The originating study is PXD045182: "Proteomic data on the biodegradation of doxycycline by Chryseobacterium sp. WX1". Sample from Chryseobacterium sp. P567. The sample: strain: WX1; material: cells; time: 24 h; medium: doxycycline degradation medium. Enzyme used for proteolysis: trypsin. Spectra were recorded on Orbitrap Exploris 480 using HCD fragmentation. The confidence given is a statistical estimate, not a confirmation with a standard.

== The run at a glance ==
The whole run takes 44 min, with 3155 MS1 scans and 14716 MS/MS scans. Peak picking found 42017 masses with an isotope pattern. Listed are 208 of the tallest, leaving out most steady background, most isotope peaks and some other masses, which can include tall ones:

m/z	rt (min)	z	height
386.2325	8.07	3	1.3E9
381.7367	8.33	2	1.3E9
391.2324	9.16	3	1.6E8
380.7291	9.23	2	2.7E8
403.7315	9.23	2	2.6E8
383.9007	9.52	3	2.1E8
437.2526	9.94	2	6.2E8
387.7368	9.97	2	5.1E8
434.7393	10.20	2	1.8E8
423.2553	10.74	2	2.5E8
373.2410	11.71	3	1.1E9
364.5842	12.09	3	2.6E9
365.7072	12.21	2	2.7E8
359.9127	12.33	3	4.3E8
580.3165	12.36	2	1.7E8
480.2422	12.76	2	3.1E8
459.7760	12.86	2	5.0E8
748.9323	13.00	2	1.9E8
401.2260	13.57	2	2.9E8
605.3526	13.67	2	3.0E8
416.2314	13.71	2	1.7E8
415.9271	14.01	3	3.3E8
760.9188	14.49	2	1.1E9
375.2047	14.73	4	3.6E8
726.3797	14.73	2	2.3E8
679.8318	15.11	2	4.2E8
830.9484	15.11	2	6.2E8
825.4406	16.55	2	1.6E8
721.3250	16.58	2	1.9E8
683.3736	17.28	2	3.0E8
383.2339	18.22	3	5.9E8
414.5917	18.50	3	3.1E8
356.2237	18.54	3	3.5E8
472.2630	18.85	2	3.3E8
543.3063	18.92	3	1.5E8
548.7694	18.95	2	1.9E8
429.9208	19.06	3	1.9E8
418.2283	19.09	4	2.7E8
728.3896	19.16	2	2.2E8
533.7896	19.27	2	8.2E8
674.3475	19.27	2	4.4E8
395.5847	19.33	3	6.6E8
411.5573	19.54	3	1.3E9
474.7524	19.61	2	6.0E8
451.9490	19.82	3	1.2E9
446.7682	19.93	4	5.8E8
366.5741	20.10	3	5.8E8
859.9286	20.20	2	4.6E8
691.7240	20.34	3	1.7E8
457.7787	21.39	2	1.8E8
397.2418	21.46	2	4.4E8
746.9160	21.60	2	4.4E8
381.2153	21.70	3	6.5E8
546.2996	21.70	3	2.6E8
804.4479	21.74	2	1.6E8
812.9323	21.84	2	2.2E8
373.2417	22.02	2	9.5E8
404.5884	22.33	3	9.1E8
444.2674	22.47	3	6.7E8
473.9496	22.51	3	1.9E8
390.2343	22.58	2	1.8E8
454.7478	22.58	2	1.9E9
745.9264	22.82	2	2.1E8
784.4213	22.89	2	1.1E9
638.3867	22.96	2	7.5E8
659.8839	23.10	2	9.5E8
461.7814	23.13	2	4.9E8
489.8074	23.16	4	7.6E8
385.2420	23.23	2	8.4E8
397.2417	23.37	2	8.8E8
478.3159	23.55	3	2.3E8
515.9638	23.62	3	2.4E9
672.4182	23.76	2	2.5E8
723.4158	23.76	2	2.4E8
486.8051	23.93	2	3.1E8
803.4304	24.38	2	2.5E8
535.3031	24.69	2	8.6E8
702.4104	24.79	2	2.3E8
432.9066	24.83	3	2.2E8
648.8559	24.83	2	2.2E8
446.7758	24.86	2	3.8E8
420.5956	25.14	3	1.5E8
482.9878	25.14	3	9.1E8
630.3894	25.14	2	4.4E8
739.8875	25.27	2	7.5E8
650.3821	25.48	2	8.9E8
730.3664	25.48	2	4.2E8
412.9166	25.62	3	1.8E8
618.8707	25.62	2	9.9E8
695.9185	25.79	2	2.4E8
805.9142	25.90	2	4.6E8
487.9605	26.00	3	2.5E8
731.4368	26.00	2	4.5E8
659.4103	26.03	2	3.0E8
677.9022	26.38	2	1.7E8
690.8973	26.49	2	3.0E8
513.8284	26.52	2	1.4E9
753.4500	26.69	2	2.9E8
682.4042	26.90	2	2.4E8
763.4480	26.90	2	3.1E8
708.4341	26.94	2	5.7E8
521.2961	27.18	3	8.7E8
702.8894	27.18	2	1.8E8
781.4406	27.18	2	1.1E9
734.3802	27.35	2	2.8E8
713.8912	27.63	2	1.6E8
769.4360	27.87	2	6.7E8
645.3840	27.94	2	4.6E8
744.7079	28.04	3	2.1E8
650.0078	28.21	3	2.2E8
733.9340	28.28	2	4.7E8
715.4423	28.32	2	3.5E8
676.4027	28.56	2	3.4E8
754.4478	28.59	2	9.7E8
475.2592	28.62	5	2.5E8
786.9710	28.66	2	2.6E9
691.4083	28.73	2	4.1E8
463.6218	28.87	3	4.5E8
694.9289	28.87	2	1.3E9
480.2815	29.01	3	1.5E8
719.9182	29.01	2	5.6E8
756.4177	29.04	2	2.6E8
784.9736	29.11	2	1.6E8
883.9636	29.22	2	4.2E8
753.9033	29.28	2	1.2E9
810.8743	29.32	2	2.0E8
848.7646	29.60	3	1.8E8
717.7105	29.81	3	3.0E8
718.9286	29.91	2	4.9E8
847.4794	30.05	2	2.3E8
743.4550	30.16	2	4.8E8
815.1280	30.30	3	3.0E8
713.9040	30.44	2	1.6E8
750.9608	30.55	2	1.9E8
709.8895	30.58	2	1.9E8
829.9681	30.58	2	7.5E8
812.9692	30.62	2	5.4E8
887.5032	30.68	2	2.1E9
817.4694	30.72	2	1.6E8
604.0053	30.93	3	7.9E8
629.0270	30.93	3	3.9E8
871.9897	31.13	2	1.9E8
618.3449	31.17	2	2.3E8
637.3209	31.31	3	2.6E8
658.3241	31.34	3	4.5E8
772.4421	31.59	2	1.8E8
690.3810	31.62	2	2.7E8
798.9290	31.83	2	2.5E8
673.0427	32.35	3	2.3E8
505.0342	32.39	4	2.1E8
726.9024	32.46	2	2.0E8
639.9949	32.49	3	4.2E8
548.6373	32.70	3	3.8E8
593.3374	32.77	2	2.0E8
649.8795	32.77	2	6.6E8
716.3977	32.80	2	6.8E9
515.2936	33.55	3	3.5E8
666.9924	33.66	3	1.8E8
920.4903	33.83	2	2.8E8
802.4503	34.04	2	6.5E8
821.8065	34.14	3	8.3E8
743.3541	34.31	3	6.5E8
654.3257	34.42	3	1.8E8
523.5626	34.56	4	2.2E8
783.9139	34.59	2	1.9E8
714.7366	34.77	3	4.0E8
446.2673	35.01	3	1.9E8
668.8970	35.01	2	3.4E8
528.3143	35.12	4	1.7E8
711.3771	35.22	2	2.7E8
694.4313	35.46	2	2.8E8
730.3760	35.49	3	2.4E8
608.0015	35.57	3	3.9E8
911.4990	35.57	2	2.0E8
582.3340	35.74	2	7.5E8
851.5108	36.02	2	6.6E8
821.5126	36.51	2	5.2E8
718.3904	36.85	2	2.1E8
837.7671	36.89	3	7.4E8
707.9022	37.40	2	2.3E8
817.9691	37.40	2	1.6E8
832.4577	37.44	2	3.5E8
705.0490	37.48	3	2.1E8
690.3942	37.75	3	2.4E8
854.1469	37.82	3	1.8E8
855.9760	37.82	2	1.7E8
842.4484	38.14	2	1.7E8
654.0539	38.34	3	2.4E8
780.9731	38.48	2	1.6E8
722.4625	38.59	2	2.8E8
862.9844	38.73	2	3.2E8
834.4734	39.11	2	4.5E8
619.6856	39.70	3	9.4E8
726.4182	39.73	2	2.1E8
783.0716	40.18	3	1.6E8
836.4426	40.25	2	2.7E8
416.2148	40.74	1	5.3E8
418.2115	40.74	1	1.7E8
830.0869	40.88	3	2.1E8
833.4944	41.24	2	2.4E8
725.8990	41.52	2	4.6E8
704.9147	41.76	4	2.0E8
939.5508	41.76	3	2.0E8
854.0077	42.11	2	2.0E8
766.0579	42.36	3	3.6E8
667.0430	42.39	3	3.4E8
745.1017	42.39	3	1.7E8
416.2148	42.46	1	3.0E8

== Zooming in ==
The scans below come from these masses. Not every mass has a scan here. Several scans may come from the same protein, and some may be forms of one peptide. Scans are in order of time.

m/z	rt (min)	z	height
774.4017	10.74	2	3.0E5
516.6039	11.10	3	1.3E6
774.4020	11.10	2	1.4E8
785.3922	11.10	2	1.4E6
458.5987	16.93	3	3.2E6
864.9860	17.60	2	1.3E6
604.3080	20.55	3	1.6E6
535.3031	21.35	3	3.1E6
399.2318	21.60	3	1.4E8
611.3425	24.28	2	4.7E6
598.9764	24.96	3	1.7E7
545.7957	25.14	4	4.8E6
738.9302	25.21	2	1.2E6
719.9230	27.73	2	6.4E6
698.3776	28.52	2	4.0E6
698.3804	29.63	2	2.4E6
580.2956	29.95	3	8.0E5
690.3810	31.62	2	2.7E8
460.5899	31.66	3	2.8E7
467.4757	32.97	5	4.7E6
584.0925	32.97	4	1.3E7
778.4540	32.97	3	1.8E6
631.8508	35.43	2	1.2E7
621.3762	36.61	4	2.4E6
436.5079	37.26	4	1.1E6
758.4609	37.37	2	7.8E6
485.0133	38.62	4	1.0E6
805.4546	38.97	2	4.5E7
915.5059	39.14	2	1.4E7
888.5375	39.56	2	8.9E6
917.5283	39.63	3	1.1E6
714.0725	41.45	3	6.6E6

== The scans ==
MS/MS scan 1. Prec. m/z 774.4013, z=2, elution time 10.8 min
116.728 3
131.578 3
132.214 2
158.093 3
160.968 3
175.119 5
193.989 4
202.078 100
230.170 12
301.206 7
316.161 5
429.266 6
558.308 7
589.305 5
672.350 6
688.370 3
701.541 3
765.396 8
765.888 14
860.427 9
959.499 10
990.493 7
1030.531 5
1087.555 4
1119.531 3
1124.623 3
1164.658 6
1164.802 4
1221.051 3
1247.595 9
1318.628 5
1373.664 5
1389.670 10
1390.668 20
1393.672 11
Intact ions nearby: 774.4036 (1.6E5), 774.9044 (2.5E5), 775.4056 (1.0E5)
First choice: (+229.16)-AQENTSVAGQTGR (prob. 99%)
Labelled peaks: 175.119 = y1 +R, 589.305 = y6, 688.370 = y7 +V, 990.493 = y10 +NTS, 1119.531 = y11 +E, 1247.595 = y12 +Q, 301.206 = b1 +(+229.16)-A, 429.266 = b2 +Q, 558.308 = b3 +E, 672.350 = b4 +N, 860.427 = b6 +TS, 959.499 = b7 +V, 1030.531 = b8 +A, 1087.555 = b9 +G, 158.093 = y1-NH3, 316.161 = y3-NH3, 765.396 = precursor-H2O 2+, 765.888 = precursor-NH3 2+, 230.170 = tag ion

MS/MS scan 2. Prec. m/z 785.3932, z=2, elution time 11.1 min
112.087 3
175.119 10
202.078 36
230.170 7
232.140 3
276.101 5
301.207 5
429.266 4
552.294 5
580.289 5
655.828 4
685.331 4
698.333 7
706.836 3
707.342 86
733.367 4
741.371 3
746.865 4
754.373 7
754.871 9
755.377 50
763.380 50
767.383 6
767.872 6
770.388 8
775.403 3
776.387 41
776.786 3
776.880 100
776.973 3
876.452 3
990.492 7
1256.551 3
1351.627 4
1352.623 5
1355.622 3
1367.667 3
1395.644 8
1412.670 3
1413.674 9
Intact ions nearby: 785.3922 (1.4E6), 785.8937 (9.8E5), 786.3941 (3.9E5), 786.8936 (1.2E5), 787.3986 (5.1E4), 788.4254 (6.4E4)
Compared with scan 1, the neutral mass is about 21.98 Da heavier. Recurring here: that scan's b1, b2, y1 and y10. Shifted by that mass: that scan's b3 to 580.289.
First choice: (+229.16)-AQENTSVAGQTGR + a sodium ion in place of a proton (+21.982 Da) (site open) (prob. 75%)
Labelled peaks: 175.119 = y1 +R, 232.140 = y2 +G, 775.403 = y8, 876.452 = y9 +T, 990.492 = y10 +N, 301.207 = b1 +(+229.16)-A, 429.266 = b2 +Q, 580.289 = b3 +E(+21.98), 552.294 = a3, 776.387 = precursor-H2O 2+, 776.880 = precursor-NH3 2+, 112.087 = immonium R-NH3, 230.170 = tag ion

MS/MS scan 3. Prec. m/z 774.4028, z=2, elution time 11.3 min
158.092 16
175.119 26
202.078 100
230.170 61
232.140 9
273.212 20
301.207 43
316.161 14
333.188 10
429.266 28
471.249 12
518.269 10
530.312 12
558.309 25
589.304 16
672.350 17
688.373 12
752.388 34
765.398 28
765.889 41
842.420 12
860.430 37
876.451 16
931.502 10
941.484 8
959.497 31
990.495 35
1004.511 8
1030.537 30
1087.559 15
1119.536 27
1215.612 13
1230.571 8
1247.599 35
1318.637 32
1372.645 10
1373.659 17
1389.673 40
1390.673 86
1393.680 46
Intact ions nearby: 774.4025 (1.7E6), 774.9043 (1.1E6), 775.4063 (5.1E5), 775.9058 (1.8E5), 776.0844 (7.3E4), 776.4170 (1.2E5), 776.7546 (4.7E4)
The same precursor as scan 1. Shared peaks include that scan's b8, b9, y1, y6, y7, y10, y11 and y12.
First choice: (+229.16)-AQENTSVAGQTGR (prob. 99%)
Labelled peaks: 175.119 = y1 +R, 232.140 = y2 +G, 333.188 = y3 +T, 518.269 = y5 +GQ, 589.304 = y6 +A, 688.373 = y7 +V, 876.451 = y9 +TS, 990.495 = y10 +N, 1119.536 = y11 +E, 1247.599 = y12 +Q, 301.207 = b1 +(+229.16)-A, 429.266 = b2 +Q, 558.309 = b3 +E, 672.350 = b4 +N, 860.430 = b6 +TS, 959.497 = b7 +V, 1030.537 = b8 +A, 1087.559 = b9 +G, 1215.612 = b10 +Q, 158.092 = y1-NH3, 316.161 = y3-NH3, 1230.571 = y12-NH3, 842.420 = b6-H2O, 941.484 = b7-H2O, 273.212 = a1, 530.312 = a3, 931.502 = a7, 765.398 = precursor-H2O 2+, 765.889 = precursor-NH3 2+, 230.170 = tag ion

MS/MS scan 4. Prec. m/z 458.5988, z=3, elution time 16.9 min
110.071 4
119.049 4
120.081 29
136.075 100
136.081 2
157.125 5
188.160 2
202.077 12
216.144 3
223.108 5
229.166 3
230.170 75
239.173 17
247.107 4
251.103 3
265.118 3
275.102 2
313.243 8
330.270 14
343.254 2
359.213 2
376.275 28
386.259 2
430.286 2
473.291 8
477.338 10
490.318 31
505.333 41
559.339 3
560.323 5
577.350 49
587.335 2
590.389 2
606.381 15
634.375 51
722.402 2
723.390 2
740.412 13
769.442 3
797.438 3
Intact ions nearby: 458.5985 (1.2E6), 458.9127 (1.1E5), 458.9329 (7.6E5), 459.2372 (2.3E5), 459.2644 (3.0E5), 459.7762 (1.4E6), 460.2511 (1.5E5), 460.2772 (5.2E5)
First choice: K(+229.16)FEYSNK(+229.16) (prob. 70%); (+229.16)-KFEYSNK(+229.16) (prob. 15%)
Positional isomers that this scan does not fully resolve.
Labelled peaks, taking the likeliest candidate: 376.275 = y1 +K(+229.16), 490.318 = y2 +N, 577.350 = y3 +S, 740.412 = y4 +Y, 505.333 = b2 +K(+229.16)F, 634.375 = b3 +E, 797.438 = b4 +Y, 473.291 = y2-NH3, 559.339 = y3-H2O, 560.323 = y3-NH3, 722.402 = y4-H2O, 723.390 = y4-NH3, 330.270 = a1, 477.338 = a2, 606.381 = a3, 769.442 = a4, 223.108 = int YS-CO, 251.103 = int YS, 120.081 = immonium F, 136.075 = immonium Y, 230.170 = tag ion

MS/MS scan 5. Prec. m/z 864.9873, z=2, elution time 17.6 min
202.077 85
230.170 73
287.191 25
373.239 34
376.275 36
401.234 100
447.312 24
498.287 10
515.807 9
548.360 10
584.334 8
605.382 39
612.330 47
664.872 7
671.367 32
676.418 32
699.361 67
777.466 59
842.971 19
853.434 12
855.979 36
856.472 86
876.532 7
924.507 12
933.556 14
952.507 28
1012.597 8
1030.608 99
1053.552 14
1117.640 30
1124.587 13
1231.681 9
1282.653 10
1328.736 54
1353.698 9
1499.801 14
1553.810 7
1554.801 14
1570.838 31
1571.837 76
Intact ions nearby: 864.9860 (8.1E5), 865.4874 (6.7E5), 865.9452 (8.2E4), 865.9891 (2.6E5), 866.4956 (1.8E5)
First choice: (+229.16)-GNPNSPGVTAGTAK(+229.16) (prob. 99%)
Labelled peaks: 376.275 = y1 +K(+229.16), 447.312 = y2 +A, 548.360 = y3 +T, 605.382 = y4 +G, 676.418 = y5 +A, 777.466 = y6 +T, 876.532 = y7 +V, 933.556 = y8 +G, 1030.608 = y9 +P, 515.807 = y9 2+, 1117.640 = y10 +S, 1231.681 = y11 +N, 1328.736 = y12 +P, 664.872 = y12 2+, 287.191 = b1 +(+229.16)-G, 401.234 = b2 +N, 498.287 = b3 +P, 612.330 = b4 +N, 699.361 = b5 +S, 853.434 = b7 +PG, 952.507 = b8 +V, 1053.552 = b9 +T, 1124.587 = b10 +A, 1282.653 = b12 +GT, 1353.698 = b13 +A, 1012.597 = y9-H2O, 373.239 = a2, 584.334 = a4, 671.367 = a5, 924.507 = a8, 855.979 = precursor-H2O 2+, 856.472 = precursor-NH3 2+, 230.170 = tag ion

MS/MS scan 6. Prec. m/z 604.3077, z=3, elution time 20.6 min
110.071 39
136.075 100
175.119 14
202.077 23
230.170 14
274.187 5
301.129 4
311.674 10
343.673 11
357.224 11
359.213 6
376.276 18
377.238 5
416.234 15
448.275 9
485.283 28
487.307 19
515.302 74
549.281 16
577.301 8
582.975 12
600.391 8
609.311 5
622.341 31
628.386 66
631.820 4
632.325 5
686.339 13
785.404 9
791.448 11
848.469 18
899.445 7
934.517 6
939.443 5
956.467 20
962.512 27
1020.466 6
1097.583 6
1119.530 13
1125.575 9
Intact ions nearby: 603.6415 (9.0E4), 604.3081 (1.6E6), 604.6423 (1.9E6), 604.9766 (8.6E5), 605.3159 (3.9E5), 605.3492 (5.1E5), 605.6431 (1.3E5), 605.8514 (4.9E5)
First choice: none found

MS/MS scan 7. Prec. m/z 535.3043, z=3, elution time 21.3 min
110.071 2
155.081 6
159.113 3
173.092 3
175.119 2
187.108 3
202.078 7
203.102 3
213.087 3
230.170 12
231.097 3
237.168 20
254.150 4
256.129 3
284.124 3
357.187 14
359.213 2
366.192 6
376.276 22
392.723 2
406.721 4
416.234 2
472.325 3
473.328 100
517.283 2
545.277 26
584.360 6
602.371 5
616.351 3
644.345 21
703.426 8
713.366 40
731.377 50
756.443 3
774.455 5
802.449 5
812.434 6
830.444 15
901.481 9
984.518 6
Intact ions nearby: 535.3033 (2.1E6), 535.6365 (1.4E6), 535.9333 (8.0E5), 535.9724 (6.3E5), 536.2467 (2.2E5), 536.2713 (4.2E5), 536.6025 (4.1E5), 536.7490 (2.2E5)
First choice: unidentified

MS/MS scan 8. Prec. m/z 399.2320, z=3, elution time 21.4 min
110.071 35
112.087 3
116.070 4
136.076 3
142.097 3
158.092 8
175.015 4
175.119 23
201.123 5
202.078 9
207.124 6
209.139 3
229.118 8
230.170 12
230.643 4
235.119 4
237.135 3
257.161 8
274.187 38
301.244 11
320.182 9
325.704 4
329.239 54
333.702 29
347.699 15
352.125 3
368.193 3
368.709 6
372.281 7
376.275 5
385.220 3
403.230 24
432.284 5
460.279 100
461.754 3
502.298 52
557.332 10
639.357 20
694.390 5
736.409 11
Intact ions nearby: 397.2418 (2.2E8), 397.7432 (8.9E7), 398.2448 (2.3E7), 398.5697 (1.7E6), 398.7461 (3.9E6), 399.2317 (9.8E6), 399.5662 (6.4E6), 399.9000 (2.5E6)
First choice: (+229.16)-VMPHVEVR (prob. 99%)
Labelled peaks: 175.119 = y1 +R, 274.187 = y2 +V, 403.230 = y3 +E, 502.298 = y4 +V, 639.357 = y5 +H, 320.182 = y5 2+, 736.409 = y6 +P, 368.709 = y6 2+, 329.239 = b1 +(+229.16)-V, 460.279 = b2 +M, 557.332 = b3 +P, 694.390 = b4 +H, 347.699 = b4 2+, 461.754 = b6 2+ +VE, 158.092 = y1-NH3, 257.161 = y2-NH3, 385.220 = y3-H2O, 301.244 = a1, 432.284 = a2, 201.123 = int VE-CO, 207.124 = int PH-CO, 209.139 = int HV-CO, 229.118 = int VE, 235.119 = int PH, 237.135 = int HV, 110.071 = immonium H, 112.087 = immonium R-NH3, 230.170 = tag ion

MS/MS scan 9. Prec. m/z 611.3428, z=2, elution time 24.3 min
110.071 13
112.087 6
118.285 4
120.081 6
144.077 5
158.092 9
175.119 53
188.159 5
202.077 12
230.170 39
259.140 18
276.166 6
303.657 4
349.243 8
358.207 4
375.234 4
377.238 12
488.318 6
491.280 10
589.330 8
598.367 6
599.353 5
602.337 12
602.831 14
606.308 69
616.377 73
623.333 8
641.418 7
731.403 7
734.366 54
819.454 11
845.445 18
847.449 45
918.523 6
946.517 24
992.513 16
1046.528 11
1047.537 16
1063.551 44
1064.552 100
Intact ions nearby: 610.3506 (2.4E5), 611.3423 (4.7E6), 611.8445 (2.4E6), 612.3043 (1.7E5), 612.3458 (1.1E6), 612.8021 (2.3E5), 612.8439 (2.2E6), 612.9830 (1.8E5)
First choice: (+229.16)-FNDQLVTR (prob. 99%)
Labelled peaks: 175.119 = y1 +R, 276.166 = y2 +T, 375.234 = y3 +V, 488.318 = y4 +L, 616.377 = y5 +Q, 731.403 = y6 +D, 845.445 = y7 +N, 377.238 = b1 +(+229.16)-F, 491.280 = b2 +N, 606.308 = b3 +D, 734.366 = b4 +Q, 847.449 = b5 +L, 946.517 = b6 +V, 158.092 = y1-NH3, 259.140 = y2-NH3, 358.207 = y3-NH3, 598.367 = y5-H2O, 599.353 = y5-NH3, 349.243 = a1, 819.454 = a5, 918.523 = a6, 602.337 = precursor-H2O 2+, 602.831 = precursor-NH3 2+, 112.087 = immonium R-NH3, 120.081 = immonium F, 230.170 = tag ion

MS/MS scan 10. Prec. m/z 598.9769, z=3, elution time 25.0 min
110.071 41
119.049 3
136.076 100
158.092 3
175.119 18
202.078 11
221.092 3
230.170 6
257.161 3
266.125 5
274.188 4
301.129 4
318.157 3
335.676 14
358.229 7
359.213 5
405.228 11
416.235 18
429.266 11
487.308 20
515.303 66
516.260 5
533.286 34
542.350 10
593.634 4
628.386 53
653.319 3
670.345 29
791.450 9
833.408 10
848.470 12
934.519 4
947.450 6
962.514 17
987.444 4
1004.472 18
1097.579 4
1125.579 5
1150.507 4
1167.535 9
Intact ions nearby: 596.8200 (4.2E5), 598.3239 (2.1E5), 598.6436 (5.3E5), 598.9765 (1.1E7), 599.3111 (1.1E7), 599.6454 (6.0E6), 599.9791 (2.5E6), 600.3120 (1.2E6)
First choice: not identified

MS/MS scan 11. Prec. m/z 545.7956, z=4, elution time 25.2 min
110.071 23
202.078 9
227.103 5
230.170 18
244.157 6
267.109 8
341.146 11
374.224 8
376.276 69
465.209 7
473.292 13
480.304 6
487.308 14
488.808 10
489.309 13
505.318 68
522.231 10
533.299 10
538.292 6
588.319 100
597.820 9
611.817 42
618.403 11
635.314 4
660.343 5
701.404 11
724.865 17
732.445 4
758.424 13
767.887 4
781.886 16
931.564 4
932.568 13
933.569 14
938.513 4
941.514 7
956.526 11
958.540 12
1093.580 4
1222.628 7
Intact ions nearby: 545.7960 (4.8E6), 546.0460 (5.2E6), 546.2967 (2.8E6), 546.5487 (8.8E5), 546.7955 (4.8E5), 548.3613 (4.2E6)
First choice: (+229.16)-GSVDIGPTHEPENLEK(+229.16) (prob. 99%)
Labelled peaks: 376.276 = y1 +K(+229.16), 505.318 = y2 +E, 618.403 = y3 +L, 732.445 = y4 +N, 958.540 = y6 +PE, 374.224 = b2 +(+229.16)-GS, 473.292 = b3 +V, 588.319 = b4 +D, 701.404 = b5 +I, 758.424 = b6 +G, 956.526 = b8 +PT, 1093.580 = b9 +H, 1222.628 = b10 +E, 611.817 = b10 2+, 660.343 = b11 2+ +P, 724.865 = b12 2+ +E, 781.886 = b13 2+ +N, 487.308 = y2-H2O, 244.157 = y2-H2O 2+, 941.514 = y6-NH3, 938.513 = b8-H2O, 538.292 = b9-H2O 2+, 227.103 = int EP, 267.109 = int HE, 341.146 = int PEN, 465.209 = int PTHE, 110.071 = immonium H, 230.170 = tag ion

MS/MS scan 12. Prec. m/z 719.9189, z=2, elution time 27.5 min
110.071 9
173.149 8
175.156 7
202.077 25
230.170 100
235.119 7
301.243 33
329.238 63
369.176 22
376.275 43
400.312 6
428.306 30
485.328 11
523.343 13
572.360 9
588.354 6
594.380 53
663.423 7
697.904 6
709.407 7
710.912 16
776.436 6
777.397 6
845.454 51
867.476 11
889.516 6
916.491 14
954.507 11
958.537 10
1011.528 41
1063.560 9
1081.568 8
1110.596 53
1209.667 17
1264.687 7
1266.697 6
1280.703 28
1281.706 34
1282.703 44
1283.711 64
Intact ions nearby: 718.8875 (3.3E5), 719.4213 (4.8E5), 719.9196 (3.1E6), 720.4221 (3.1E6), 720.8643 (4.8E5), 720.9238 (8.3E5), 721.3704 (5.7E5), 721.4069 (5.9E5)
First choice: (+229.16)-VVGSGTDAFK(+229.16) (prob. 99%)
Labelled peaks: 376.275 = y1 +K(+229.16), 523.343 = y2 +F, 594.380 = y3 +A, 709.407 = y4 +D, 867.476 = y6 +GT, 954.507 = y7 +S, 1011.528 = y8 +G, 1110.596 = y9 +V, 329.238 = b1 +(+229.16)-V, 428.306 = b2 +V, 485.328 = b3 +G, 572.360 = b4 +S, 845.454 = b7 +GTD, 916.491 = b8 +A, 1063.560 = b9 +F, 301.243 = a1, 400.312 = a2, 710.912 = precursor-H2O 2+, 230.170 = tag ion

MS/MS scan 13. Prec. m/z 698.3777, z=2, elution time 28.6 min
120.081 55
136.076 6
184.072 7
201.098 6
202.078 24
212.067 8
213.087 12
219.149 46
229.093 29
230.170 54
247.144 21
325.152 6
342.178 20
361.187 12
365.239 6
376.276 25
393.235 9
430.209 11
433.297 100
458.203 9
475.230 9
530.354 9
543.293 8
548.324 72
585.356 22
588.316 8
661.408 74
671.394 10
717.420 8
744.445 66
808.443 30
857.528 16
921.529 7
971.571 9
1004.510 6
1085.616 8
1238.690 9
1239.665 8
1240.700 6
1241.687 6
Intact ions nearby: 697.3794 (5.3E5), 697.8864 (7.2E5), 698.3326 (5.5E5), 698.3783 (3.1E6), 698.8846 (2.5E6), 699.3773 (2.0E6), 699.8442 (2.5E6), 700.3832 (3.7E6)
First choice: FVNNLM(+15.99)LDGK(+229.16) (prob. 99%)
Labelled peaks: 376.276 = y1 +K(+229.16), 433.297 = y2 +G, 548.324 = y3 +D, 661.408 = y4 +L, 808.443 = y5 +M(+15.99), 921.529 = y6 +L, 247.144 = b2 +FV, 361.187 = b3 +N, 475.230 = b4 +N, 588.316 = b5 +L, 744.445 = y5-CH4SO, 857.528 = y6-CH4SO, 971.571 = y7-CH4SO, 1085.616 = y8-CH4SO, 458.203 = b4-NH3, 219.149 = a2, 201.098 = int NN-CO, 229.093 = int NN, 342.178 = int NNL, 120.081 = immonium F, 230.170 = tag ion

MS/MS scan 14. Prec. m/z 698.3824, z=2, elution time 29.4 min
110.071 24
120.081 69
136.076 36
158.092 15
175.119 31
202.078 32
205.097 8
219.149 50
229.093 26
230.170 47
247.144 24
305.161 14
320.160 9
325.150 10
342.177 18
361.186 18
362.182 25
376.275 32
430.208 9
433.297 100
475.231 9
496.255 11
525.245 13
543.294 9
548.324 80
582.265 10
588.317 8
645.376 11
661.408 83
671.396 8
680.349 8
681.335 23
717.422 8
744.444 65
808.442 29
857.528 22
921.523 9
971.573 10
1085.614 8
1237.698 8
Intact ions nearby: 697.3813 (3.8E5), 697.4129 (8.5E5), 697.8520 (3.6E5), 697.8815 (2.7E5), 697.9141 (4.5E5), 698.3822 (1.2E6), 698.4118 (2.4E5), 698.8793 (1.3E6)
The same precursor as scan 13. The peaks in common include scan 13's b4, b5, y1, y2, y3, y4, y5 and y6.
First choice: FVNNLM(+15.99)LDGK(+229.16) (prob. 90%)
Labelled peaks: 376.275 = y1 +K(+229.16), 433.297 = y2 +G, 548.324 = y3 +D, 661.408 = y4 +L, 808.442 = y5 +M(+15.99), 921.523 = y6 +L, 247.144 = b2 +FV, 361.186 = b3 +N, 475.231 = b4 +N, 588.317 = b5 +L, 744.444 = y5-CH4SO, 857.528 = y6-CH4SO, 971.573 = y7-CH4SO, 1085.614 = y8-CH4SO, 219.149 = a2, 229.093 = int NN, 342.177 = int NNL, 120.081 = immonium F, 230.170 = tag ion

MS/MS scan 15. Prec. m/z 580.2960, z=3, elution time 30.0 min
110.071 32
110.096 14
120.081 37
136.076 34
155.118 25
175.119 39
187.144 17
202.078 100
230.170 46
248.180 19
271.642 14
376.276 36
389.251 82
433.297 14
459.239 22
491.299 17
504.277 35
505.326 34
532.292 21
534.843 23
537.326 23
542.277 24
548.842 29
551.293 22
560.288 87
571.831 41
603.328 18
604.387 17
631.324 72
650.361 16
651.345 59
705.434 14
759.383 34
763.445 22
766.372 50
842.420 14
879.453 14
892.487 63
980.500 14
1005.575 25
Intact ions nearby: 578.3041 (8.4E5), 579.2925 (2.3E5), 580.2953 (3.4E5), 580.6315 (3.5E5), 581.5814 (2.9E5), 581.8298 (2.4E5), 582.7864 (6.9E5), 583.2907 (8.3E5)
First choice: (+229.16)-DNTAQTLDFN(+0.98)TLR (prob. 99%)
Labelled peaks: 175.119 = y1 +R, 389.251 = y3 +TL, 504.277 = y4 +N(+0.98), 651.345 = y5 +F, 766.372 = y6 +D, 879.453 = y7 +L, 980.500 = y8 +T, 459.239 = b2 +(+229.16)-DN, 560.288 = b3 +T, 631.324 = b4 +A, 759.383 = b5 +Q, 542.277 = b3-H2O, 842.420 = b6-H2O, 532.292 = a3, 603.328 = a4, 120.081 = immonium F, 230.170 = tag ion

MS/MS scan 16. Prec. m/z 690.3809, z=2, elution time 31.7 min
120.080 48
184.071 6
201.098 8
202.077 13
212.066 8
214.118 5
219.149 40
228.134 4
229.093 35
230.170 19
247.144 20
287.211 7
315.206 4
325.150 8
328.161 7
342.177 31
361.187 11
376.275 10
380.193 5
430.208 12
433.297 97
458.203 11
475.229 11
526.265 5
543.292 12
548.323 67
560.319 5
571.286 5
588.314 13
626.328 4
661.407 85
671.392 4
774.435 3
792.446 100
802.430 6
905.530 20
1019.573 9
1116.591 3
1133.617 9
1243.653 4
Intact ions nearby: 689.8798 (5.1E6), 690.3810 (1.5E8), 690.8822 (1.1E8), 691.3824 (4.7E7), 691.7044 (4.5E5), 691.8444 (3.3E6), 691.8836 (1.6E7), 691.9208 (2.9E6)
Compared with scan 13, this peptide measures about 15.99 Da lighter. The peaks in common include scan 13's b2, b3, b4, b5, y1, y2, y3 and y4. Shifted by that mass: scan 13's y5 to 792.446, y6 to 905.530.
First choice: FVNNLMLDGK(+229.16) (prob. 99%)
Labelled peaks: 376.275 = y1 +K(+229.16), 433.297 = y2 +G, 548.323 = y3 +D, 661.407 = y4 +L, 792.446 = y5 +M, 905.530 = y6 +L, 1019.573 = y7 +N, 1133.617 = y8 +N, 247.144 = b2 +FV, 361.187 = b3 +N, 475.229 = b4 +N, 588.314 = b5 +L, 774.435 = y5-H2O, 1116.591 = y8-NH3, 458.203 = b4-NH3, 571.286 = b5-NH3, 219.149 = a2, 560.319 = a5, 201.098 = int NN-CO, 214.118 = int VN, 228.134 = int NL, 229.093 = int NN, 328.161 = int VNN, 342.177 = int NNL, 120.080 = immonium F, 230.170 = tag ion

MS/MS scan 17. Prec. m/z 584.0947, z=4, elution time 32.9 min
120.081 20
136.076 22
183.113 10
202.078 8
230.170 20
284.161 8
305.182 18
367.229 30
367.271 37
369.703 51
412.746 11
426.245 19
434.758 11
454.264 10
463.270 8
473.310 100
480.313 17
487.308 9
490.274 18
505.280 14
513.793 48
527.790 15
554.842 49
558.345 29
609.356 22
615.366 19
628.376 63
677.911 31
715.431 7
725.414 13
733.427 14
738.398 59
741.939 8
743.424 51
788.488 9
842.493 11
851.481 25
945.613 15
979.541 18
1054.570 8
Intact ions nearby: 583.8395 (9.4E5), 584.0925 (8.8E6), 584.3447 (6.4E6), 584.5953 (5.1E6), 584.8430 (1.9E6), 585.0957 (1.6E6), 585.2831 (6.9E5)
First choice: (+229.16)-HIEELQVFYPDK(+229.16)K(+229.16) (prob. 99%)
Labelled peaks: 367.271 = y2 2+ +K(+229.16)K(+229.16), 945.613 = y4 +PD, 473.310 = y4 2+, 554.842 = y5 2+ +Y, 628.376 = y6 2+ +F, 677.911 = y7 2+ +V, 741.939 = y8 2+ +Q, 367.229 = b1 +(+229.16)-H, 480.313 = b2 +I, 609.356 = b3 +E, 305.182 = b3 2+, 738.398 = b4 +E, 369.703 = b4 2+, 851.481 = b5 +L, 426.245 = b5 2+, 979.541 = b6 +Q, 490.274 = b6 2+, 733.427 = y8-NH3 2+, 120.081 = immonium F, 136.076 = immonium Y, 230.170 = tag ion

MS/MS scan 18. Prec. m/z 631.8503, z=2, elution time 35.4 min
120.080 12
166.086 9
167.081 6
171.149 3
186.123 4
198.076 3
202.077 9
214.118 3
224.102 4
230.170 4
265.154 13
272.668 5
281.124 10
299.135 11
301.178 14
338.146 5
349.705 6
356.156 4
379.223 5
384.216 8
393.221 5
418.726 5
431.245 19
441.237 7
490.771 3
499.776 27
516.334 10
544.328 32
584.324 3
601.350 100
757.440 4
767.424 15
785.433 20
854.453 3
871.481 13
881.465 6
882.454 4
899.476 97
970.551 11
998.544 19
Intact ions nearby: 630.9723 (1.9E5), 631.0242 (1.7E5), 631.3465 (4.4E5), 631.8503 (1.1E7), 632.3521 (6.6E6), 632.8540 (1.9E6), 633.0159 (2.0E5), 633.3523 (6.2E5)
First choice: (+229.16)-SNLGPSNVVF (prob. 99%)
Labelled peaks: 166.086 = y1 +F, 265.154 = y2 +V, 431.245 = b2 +(+229.16)-SN, 544.328 = b3 +L, 601.350 = b4 +G, 785.433 = b6 +PS, 899.476 = b7 +N, 998.544 = b8 +V, 584.324 = b4-NH3, 767.424 = b6-H2O, 881.465 = b7-H2O, 882.454 = b7-NH3, 516.334 = a3, 757.440 = a6, 871.481 = a7, 970.551 = a8, 186.123 = int NV-CO, 214.118 = int NV, 281.124 = int PSN-H2O, 299.135 = int PSN, 356.156 = int GPSN, 120.080 = immonium F, 230.170 = tag ion

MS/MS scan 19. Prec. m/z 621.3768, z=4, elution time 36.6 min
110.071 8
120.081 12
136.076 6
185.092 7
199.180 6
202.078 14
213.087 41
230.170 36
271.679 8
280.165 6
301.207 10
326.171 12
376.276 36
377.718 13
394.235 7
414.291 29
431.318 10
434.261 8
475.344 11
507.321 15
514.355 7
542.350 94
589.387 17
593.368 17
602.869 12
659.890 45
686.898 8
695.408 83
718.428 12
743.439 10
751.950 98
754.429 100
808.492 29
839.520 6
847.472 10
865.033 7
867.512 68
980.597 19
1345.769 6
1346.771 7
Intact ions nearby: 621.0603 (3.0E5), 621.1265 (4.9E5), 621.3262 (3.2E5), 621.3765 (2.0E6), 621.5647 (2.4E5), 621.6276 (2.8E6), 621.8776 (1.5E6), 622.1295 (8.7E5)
First choice: (+229.16)-ALQPDLILANK(+229.16)EENVK(+229.16) (prob. 99%)
Labelled peaks: 376.276 = y1 +K(+229.16), 475.344 = y2 +V, 589.387 = y3 +N, 718.428 = y4 +E, 847.472 = y5 +E, 602.869 = y6 2+ +K(+229.16), 659.890 = y7 2+ +N, 695.408 = y8 2+ +A, 751.950 = y9 2+ +L, 808.492 = y10 2+ +I, 865.033 = y11 2+ +L, 301.207 = b1 +(+229.16)-A, 414.291 = b2 +L, 542.350 = b3 +Q, 754.429 = b5 +PD, 867.512 = b6 +L, 980.597 = b7 +I, 686.898 = y8-NH3 2+, 743.439 = y9-NH3 2+, 514.355 = a3, 839.520 = a6, 185.092 = int PD-CO, 213.087 = int PD, 326.171 = int PDL, 230.170 = tag ion

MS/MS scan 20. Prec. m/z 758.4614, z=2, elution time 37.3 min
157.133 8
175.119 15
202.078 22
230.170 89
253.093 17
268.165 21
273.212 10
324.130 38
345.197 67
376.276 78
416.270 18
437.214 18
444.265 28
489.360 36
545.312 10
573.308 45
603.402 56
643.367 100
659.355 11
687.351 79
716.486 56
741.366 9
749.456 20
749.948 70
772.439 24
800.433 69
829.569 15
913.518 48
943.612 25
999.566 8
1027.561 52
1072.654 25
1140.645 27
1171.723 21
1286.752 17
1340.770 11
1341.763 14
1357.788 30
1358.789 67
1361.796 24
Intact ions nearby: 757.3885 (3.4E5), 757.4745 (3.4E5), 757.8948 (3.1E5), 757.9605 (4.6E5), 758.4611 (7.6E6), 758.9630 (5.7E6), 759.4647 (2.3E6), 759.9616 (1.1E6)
First choice: (+229.16)-DVENILNIK(+229.16) (prob. 60%); (+229.16)-DVENLLNIK(+229.16) (prob. 40%)
These differ only by I and L, which have the same mass.
Labelled peaks, taking the likeliest candidate: 376.276 = y1 +K(+229.16), 489.360 = y2 +I, 603.402 = y3 +N, 716.486 = y4 +L, 829.569 = y5 +I, 943.612 = y6 +N, 1072.654 = y7 +E, 1171.723 = y8 +V, 345.197 = b1 +(+229.16)-D, 444.265 = b2 +V, 573.308 = b3 +E, 687.351 = b4 +N, 800.433 = b5 +I, 913.518 = b6 +L, 1027.561 = b7 +N, 1140.645 = b8 +I, 416.270 = a2, 545.312 = a3, 659.355 = a4, 772.439 = a5, 999.566 = a7, 749.456 = precursor-H2O 2+, 749.948 = precursor-NH3 2+, 230.170 = tag ion

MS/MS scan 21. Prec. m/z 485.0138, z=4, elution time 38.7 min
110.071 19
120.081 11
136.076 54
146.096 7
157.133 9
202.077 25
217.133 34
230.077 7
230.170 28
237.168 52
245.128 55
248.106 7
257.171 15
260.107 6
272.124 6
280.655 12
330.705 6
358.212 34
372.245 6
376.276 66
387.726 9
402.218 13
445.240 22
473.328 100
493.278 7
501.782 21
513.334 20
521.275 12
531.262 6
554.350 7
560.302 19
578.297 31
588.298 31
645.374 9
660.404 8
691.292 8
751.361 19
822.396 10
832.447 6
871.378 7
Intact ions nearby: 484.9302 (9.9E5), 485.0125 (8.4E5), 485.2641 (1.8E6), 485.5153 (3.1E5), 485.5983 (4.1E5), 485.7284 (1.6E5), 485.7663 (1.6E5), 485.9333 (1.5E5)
First choice: (+229.16)-DGWYAILN(+0.98)NFHK(+229.16) (prob. 90%); (+229.16)-DGWYAILNN(+0.98)FHK(+229.16) (prob. 10%)
Positional isomers that this scan does not fully resolve.
Labelled peaks, taking the likeliest candidate: 376.276 = y1 +K(+229.16), 513.334 = y2 +H, 257.171 = y2 2+, 660.404 = y3 +F, 330.705 = y3 2+, 387.726 = y4 2+ +N, 445.240 = y5 2+ +N(+0.98), 501.782 = y6 2+ +L, 402.218 = b2 +(+229.16)-DG, 588.298 = b3 +W, 751.361 = b4 +Y, 822.396 = b5 +A, 560.302 = a3, 230.077 = int N(+0.98)N, 110.071 = immonium H, 120.081 = immonium F, 136.076 = immonium Y, 230.170 = tag ion

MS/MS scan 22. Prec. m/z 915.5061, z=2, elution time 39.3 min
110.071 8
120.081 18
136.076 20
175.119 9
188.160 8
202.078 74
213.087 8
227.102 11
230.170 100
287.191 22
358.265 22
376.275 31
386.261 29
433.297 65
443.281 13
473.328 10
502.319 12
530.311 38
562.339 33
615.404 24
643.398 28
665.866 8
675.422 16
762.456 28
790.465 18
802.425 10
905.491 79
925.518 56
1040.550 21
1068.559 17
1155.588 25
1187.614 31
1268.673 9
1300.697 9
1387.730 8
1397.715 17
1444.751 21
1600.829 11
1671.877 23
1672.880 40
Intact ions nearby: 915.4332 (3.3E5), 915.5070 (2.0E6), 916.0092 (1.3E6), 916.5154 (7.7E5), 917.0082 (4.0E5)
First choice: (+229.16)-GVGSIFDYSIEGK(+229.16) (prob. 99%)
Labelled peaks: 376.275 = y1 +K(+229.16), 433.297 = y2 +G, 562.339 = y3 +E, 675.422 = y4 +I, 762.456 = y5 +S, 925.518 = y6 +Y, 1040.550 = y7 +D, 1187.614 = y8 +F, 1300.697 = y9 +I, 1387.730 = y10 +S, 1444.751 = y11 +G, 287.191 = b1 +(+229.16)-G, 386.261 = b2 +V, 443.281 = b3 +G, 530.311 = b4 +S, 643.398 = b5 +I, 790.465 = b6 +F, 905.491 = b7 +D, 1068.559 = b8 +Y, 1155.588 = b9 +S, 1268.673 = b10 +I, 1397.715 = b11 +E, 358.265 = a2, 502.319 = a4, 615.404 = a5, 120.081 = immonium F, 136.076 = immonium Y, 230.170 = tag ion

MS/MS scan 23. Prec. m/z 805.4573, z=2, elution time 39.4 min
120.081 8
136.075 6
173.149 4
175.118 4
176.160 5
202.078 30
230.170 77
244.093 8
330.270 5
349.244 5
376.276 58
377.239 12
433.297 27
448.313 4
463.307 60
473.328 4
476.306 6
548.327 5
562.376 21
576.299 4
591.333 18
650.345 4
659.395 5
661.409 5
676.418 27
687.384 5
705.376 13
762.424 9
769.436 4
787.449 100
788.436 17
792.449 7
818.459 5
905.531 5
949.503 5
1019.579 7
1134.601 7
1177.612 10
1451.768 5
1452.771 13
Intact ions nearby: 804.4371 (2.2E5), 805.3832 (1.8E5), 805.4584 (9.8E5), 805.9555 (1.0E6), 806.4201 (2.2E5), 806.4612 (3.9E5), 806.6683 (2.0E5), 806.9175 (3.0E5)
Against scan 16, this peptide measures about 230.15 Da heavier. Shared peaks include scan 16's y1, y2, y3, y4, y5, y6 and y7. Shifted by that mass: that scan's b3 to 591.333, b4 to 705.376, b5 to 818.459.
First choice: (+229.16)-FVN(+0.98)NLMLDGK(+229.16) (prob. 99%)
Labelled peaks: 376.276 = y1 +K(+229.16), 433.297 = y2 +G, 548.327 = y3 +D, 661.409 = y4 +L, 792.449 = y5 +M, 905.531 = y6 +L, 1019.579 = y7 +N, 1134.601 = y8 +N(+0.98), 377.239 = b1 +(+229.16)-F, 476.306 = b2 +V, 591.333 = b3 +N(+0.98), 705.376 = b4 +N, 818.459 = b5 +L, 949.503 = b6 +M, 1177.612 = b8 +LD, 349.244 = a1, 448.313 = a2, 120.081 = immonium F, 230.170 = tag ion

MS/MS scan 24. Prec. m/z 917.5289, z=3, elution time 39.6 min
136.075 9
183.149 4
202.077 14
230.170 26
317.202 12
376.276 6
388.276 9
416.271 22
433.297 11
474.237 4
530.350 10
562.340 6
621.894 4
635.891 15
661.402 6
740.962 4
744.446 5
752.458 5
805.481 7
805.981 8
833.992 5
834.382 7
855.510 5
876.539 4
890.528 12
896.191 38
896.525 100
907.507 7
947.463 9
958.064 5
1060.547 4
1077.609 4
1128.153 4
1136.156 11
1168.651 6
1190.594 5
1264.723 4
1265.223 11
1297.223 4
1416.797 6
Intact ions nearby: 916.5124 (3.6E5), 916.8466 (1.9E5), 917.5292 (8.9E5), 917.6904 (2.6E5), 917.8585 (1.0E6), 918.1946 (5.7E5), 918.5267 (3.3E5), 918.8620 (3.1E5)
First choice: (+229.16)-SVP(+15.99)AALEK(+229.16)PLEGIYM(+15.99)VEGK(+229.16) (prob. 65%)
Labelled peaks: 376.276 = y1 +K(+229.16), 433.297 = y2 +G, 562.340 = y3 +E, 661.402 = y4 +V, 317.202 = b1 +(+229.16)-S, 416.271 = b2 +V, 635.891 = b8 2+, 740.962 = b10 2+ +PL, 805.481 = b11 2+ +E, 833.992 = b12 2+ +G, 890.528 = b13 2+ +I, 744.446 = y5-CH4SO, 907.507 = y6-CH4SO, 1077.609 = y8-CH4SO, 1416.797 = y11-CH4SO, 388.276 = a2, 896.191 = precursor-CH4SO 3+, 855.510 = int P(+15.99)AALEK(+229.16), 136.075 = immonium Y, 230.170 = tag ion, 805.981 = b11 2+ isotope, 896.525 = precursor-CH4SO 3+ isotope

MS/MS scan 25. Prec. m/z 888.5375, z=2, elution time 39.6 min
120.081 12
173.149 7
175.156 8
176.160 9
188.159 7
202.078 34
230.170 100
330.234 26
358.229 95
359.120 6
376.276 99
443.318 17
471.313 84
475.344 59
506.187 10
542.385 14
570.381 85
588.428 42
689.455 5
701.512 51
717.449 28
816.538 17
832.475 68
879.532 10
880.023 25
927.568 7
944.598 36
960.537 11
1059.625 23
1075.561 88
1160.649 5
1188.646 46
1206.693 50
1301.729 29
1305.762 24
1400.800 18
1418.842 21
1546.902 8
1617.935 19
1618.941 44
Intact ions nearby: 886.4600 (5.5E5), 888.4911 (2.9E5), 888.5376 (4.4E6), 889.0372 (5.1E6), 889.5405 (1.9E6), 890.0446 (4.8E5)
First choice: (+229.16)-QLVFDQDIIVK(+229.16) (prob. 99%)
Labelled peaks: 376.276 = y1 +K(+229.16), 475.344 = y2 +V, 588.428 = y3 +I, 701.512 = y4 +I, 816.538 = y5 +D, 944.598 = y6 +Q, 1059.625 = y7 +D, 1206.693 = y8 +F, 1305.762 = y9 +V, 1418.842 = y10 +L, 358.229 = b1 +(+229.16)-Q, 471.313 = b2 +L, 570.381 = b3 +V, 717.449 = b4 +F, 832.475 = b5 +D, 960.537 = b6 +Q, 1075.561 = b7 +D, 1188.646 = b8 +I, 1301.729 = b9 +I, 1400.800 = b10 +V, 927.568 = y6-NH3, 330.234 = a1, 443.318 = a2, 542.385 = a3, 689.455 = a4, 1160.649 = a8, 879.532 = precursor-H2O 2+, 880.023 = precursor-NH3 2+, 359.120 = int DQD, 506.187 = int FDQD, 120.081 = immonium F, 230.170 = tag ion

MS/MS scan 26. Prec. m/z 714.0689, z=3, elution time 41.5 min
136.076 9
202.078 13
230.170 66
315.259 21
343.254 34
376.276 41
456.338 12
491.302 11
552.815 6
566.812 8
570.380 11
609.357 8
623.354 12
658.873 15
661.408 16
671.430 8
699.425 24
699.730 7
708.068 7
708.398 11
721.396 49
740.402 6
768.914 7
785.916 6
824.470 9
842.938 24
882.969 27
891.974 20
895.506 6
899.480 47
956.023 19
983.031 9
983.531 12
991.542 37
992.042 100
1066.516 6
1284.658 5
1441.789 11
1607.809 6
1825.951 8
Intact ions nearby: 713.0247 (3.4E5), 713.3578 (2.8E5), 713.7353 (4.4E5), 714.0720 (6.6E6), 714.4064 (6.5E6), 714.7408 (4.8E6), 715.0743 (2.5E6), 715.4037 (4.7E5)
First choice: none found

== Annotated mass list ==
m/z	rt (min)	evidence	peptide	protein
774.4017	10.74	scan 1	(+229.16)-AQENTSVAGQTGR	Proline dehydrogenase (A0A411DIB4)
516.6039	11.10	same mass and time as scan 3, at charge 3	(+229.16)-AQENTSVAGQTGR	Proline dehydrogenase (A0A411DIB4)
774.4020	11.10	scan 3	(+229.16)-AQENTSVAGQTGR	Proline dehydrogenase (A0A411DIB4)
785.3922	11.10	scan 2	(+229.16)-AQENTSVAGQTGR + a sodium ion in place of a proton (+21.982 Da) (site open) (uncertain)	Proline dehydrogenase (A0A411DIB4), if the peptide is right
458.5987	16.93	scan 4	K(+229.16)FEYSNK(+229.16) (site uncertain)	hemL
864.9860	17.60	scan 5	(+229.16)-GNPNSPGVTAGTAK(+229.16)	hemL
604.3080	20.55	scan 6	unknown	-
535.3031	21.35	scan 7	unknown	-
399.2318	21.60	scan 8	(+229.16)-VMPHVEVR	rpsG
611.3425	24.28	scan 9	(+229.16)-FNDQLVTR	rpsG
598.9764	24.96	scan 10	unknown	-
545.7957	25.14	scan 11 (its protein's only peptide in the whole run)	(+229.16)-GSVDIGPTHEPENLEK(+229.16)	Rhodanese-like domain-containing protein (A0AAD1DUL8) (rests on one peptide)
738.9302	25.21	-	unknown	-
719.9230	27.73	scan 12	(+229.16)-VVGSGTDAFK(+229.16)	T9SS type A sorting domain-containing protein (A0A411DSN7)
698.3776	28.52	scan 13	FVNNLM(+15.99)LDGK(+229.16)	rpsG
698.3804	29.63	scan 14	FVNNLM(+15.99)LDGK(+229.16)	rpsG
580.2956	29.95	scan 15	(+229.16)-DNTAQTLDFN(+0.98)TLR	T9SS type A sorting domain-containing protein (A0A411DSN7)
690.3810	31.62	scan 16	FVNNLMLDGK(+229.16)	rpsG
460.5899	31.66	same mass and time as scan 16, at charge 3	FVNNLMLDGK(+229.16)	rpsG
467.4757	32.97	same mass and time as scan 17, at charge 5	(+229.16)-HIEELQVFYPDK(+229.16)K(+229.16)	Cobalamin-binding protein (A0A411DQQ1)
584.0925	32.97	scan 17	(+229.16)-HIEELQVFYPDK(+229.16)K(+229.16)	Cobalamin-binding protein (A0A411DQQ1)
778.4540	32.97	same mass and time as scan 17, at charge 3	(+229.16)-HIEELQVFYPDK(+229.16)K(+229.16)	Cobalamin-binding protein (A0A411DQQ1)
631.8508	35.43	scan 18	(+229.16)-SNLGPSNVVF	T9SS type A sorting domain-containing protein (A0A411DSN7)
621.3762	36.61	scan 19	(+229.16)-ALQPDLILANK(+229.16)EENVK(+229.16)	Cobalamin-binding protein (A0A411DQQ1)
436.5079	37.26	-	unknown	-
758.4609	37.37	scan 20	(+229.16)-DVENILNIK(+229.16) (I or L uncertain)	PhoH-like protein (A0A1Z3W0U7)
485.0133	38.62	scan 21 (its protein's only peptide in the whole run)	(+229.16)-DGWYAILN(+0.98)NFHK(+229.16) (site uncertain)	Activator of HSP90 ATPase (A0A411DM70) (rests on one peptide)
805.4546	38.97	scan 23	(+229.16)-FVN(+0.98)NLMLDGK(+229.16)	rpsG
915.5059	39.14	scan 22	(+229.16)-GVGSIFDYSIEGK(+229.16)	Proline dehydrogenase (A0A411DIB4)
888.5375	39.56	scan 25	(+229.16)-QLVFDQDIIVK(+229.16)	PhoH-like protein (A0A1Z3W0U7)
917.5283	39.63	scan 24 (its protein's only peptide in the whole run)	(+229.16)-SVP(+15.99)AALEK(+229.16)PLEGIYM(+15.99)VEGK(+229.16) (uncertain)	Amino acid transporter (A0A0N0ZWR3), if the peptide is right (rests on one peptide)
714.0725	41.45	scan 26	unknown	-

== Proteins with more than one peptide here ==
- Scans 1, 3 and 22: 2 peptides of Proline dehydrogenase (EU348_02660, A0A411DIB4, Chryseobacterium indologenes). These scans cover residues 85-97 and 362-374 of its 388 residues. Scan 2 may belong here too.
- Scans 4 and 5: 2 peptides of Glutamate-1-semialdehyde 2,1-aminomutase (hemL, A0AAD1DVB4, Chryseobacterium indologenes). These scans cover residues 163-176 and 423-429 of its 429 residues.
- Scans 8, 9, 13, 14, 16 and 23: 3 peptides of Small ribosomal subunit protein uS7 (rpsG, A0A1Z3W7D7, Chryseobacterium indologenes). These scans cover residues 17-34 and 71-78 of its 158 residues.
- Scans 12, 15 and 18: 3 peptides of T9SS type A sorting domain-containing protein (EU348_20210, A0A411DSN7, Chryseobacterium indologenes). These scans cover residues 61-70, 234-243 and 372-384 of its 657 residues.
- Scans 17 and 19: 2 peptides of Cobalamin-binding protein (EU348_16345, A0A411DQQ1, Chryseobacterium indologenes). These scans cover residues 57-72 and 198-210 of its 246 residues.
- Scans 20 and 25: 2 peptides of PhoH-like protein (EG352_04370, A0A1Z3W0U7, Chryseobacterium indologenes). These scans cover residues 76-84 and 90-100 of its 320 residues.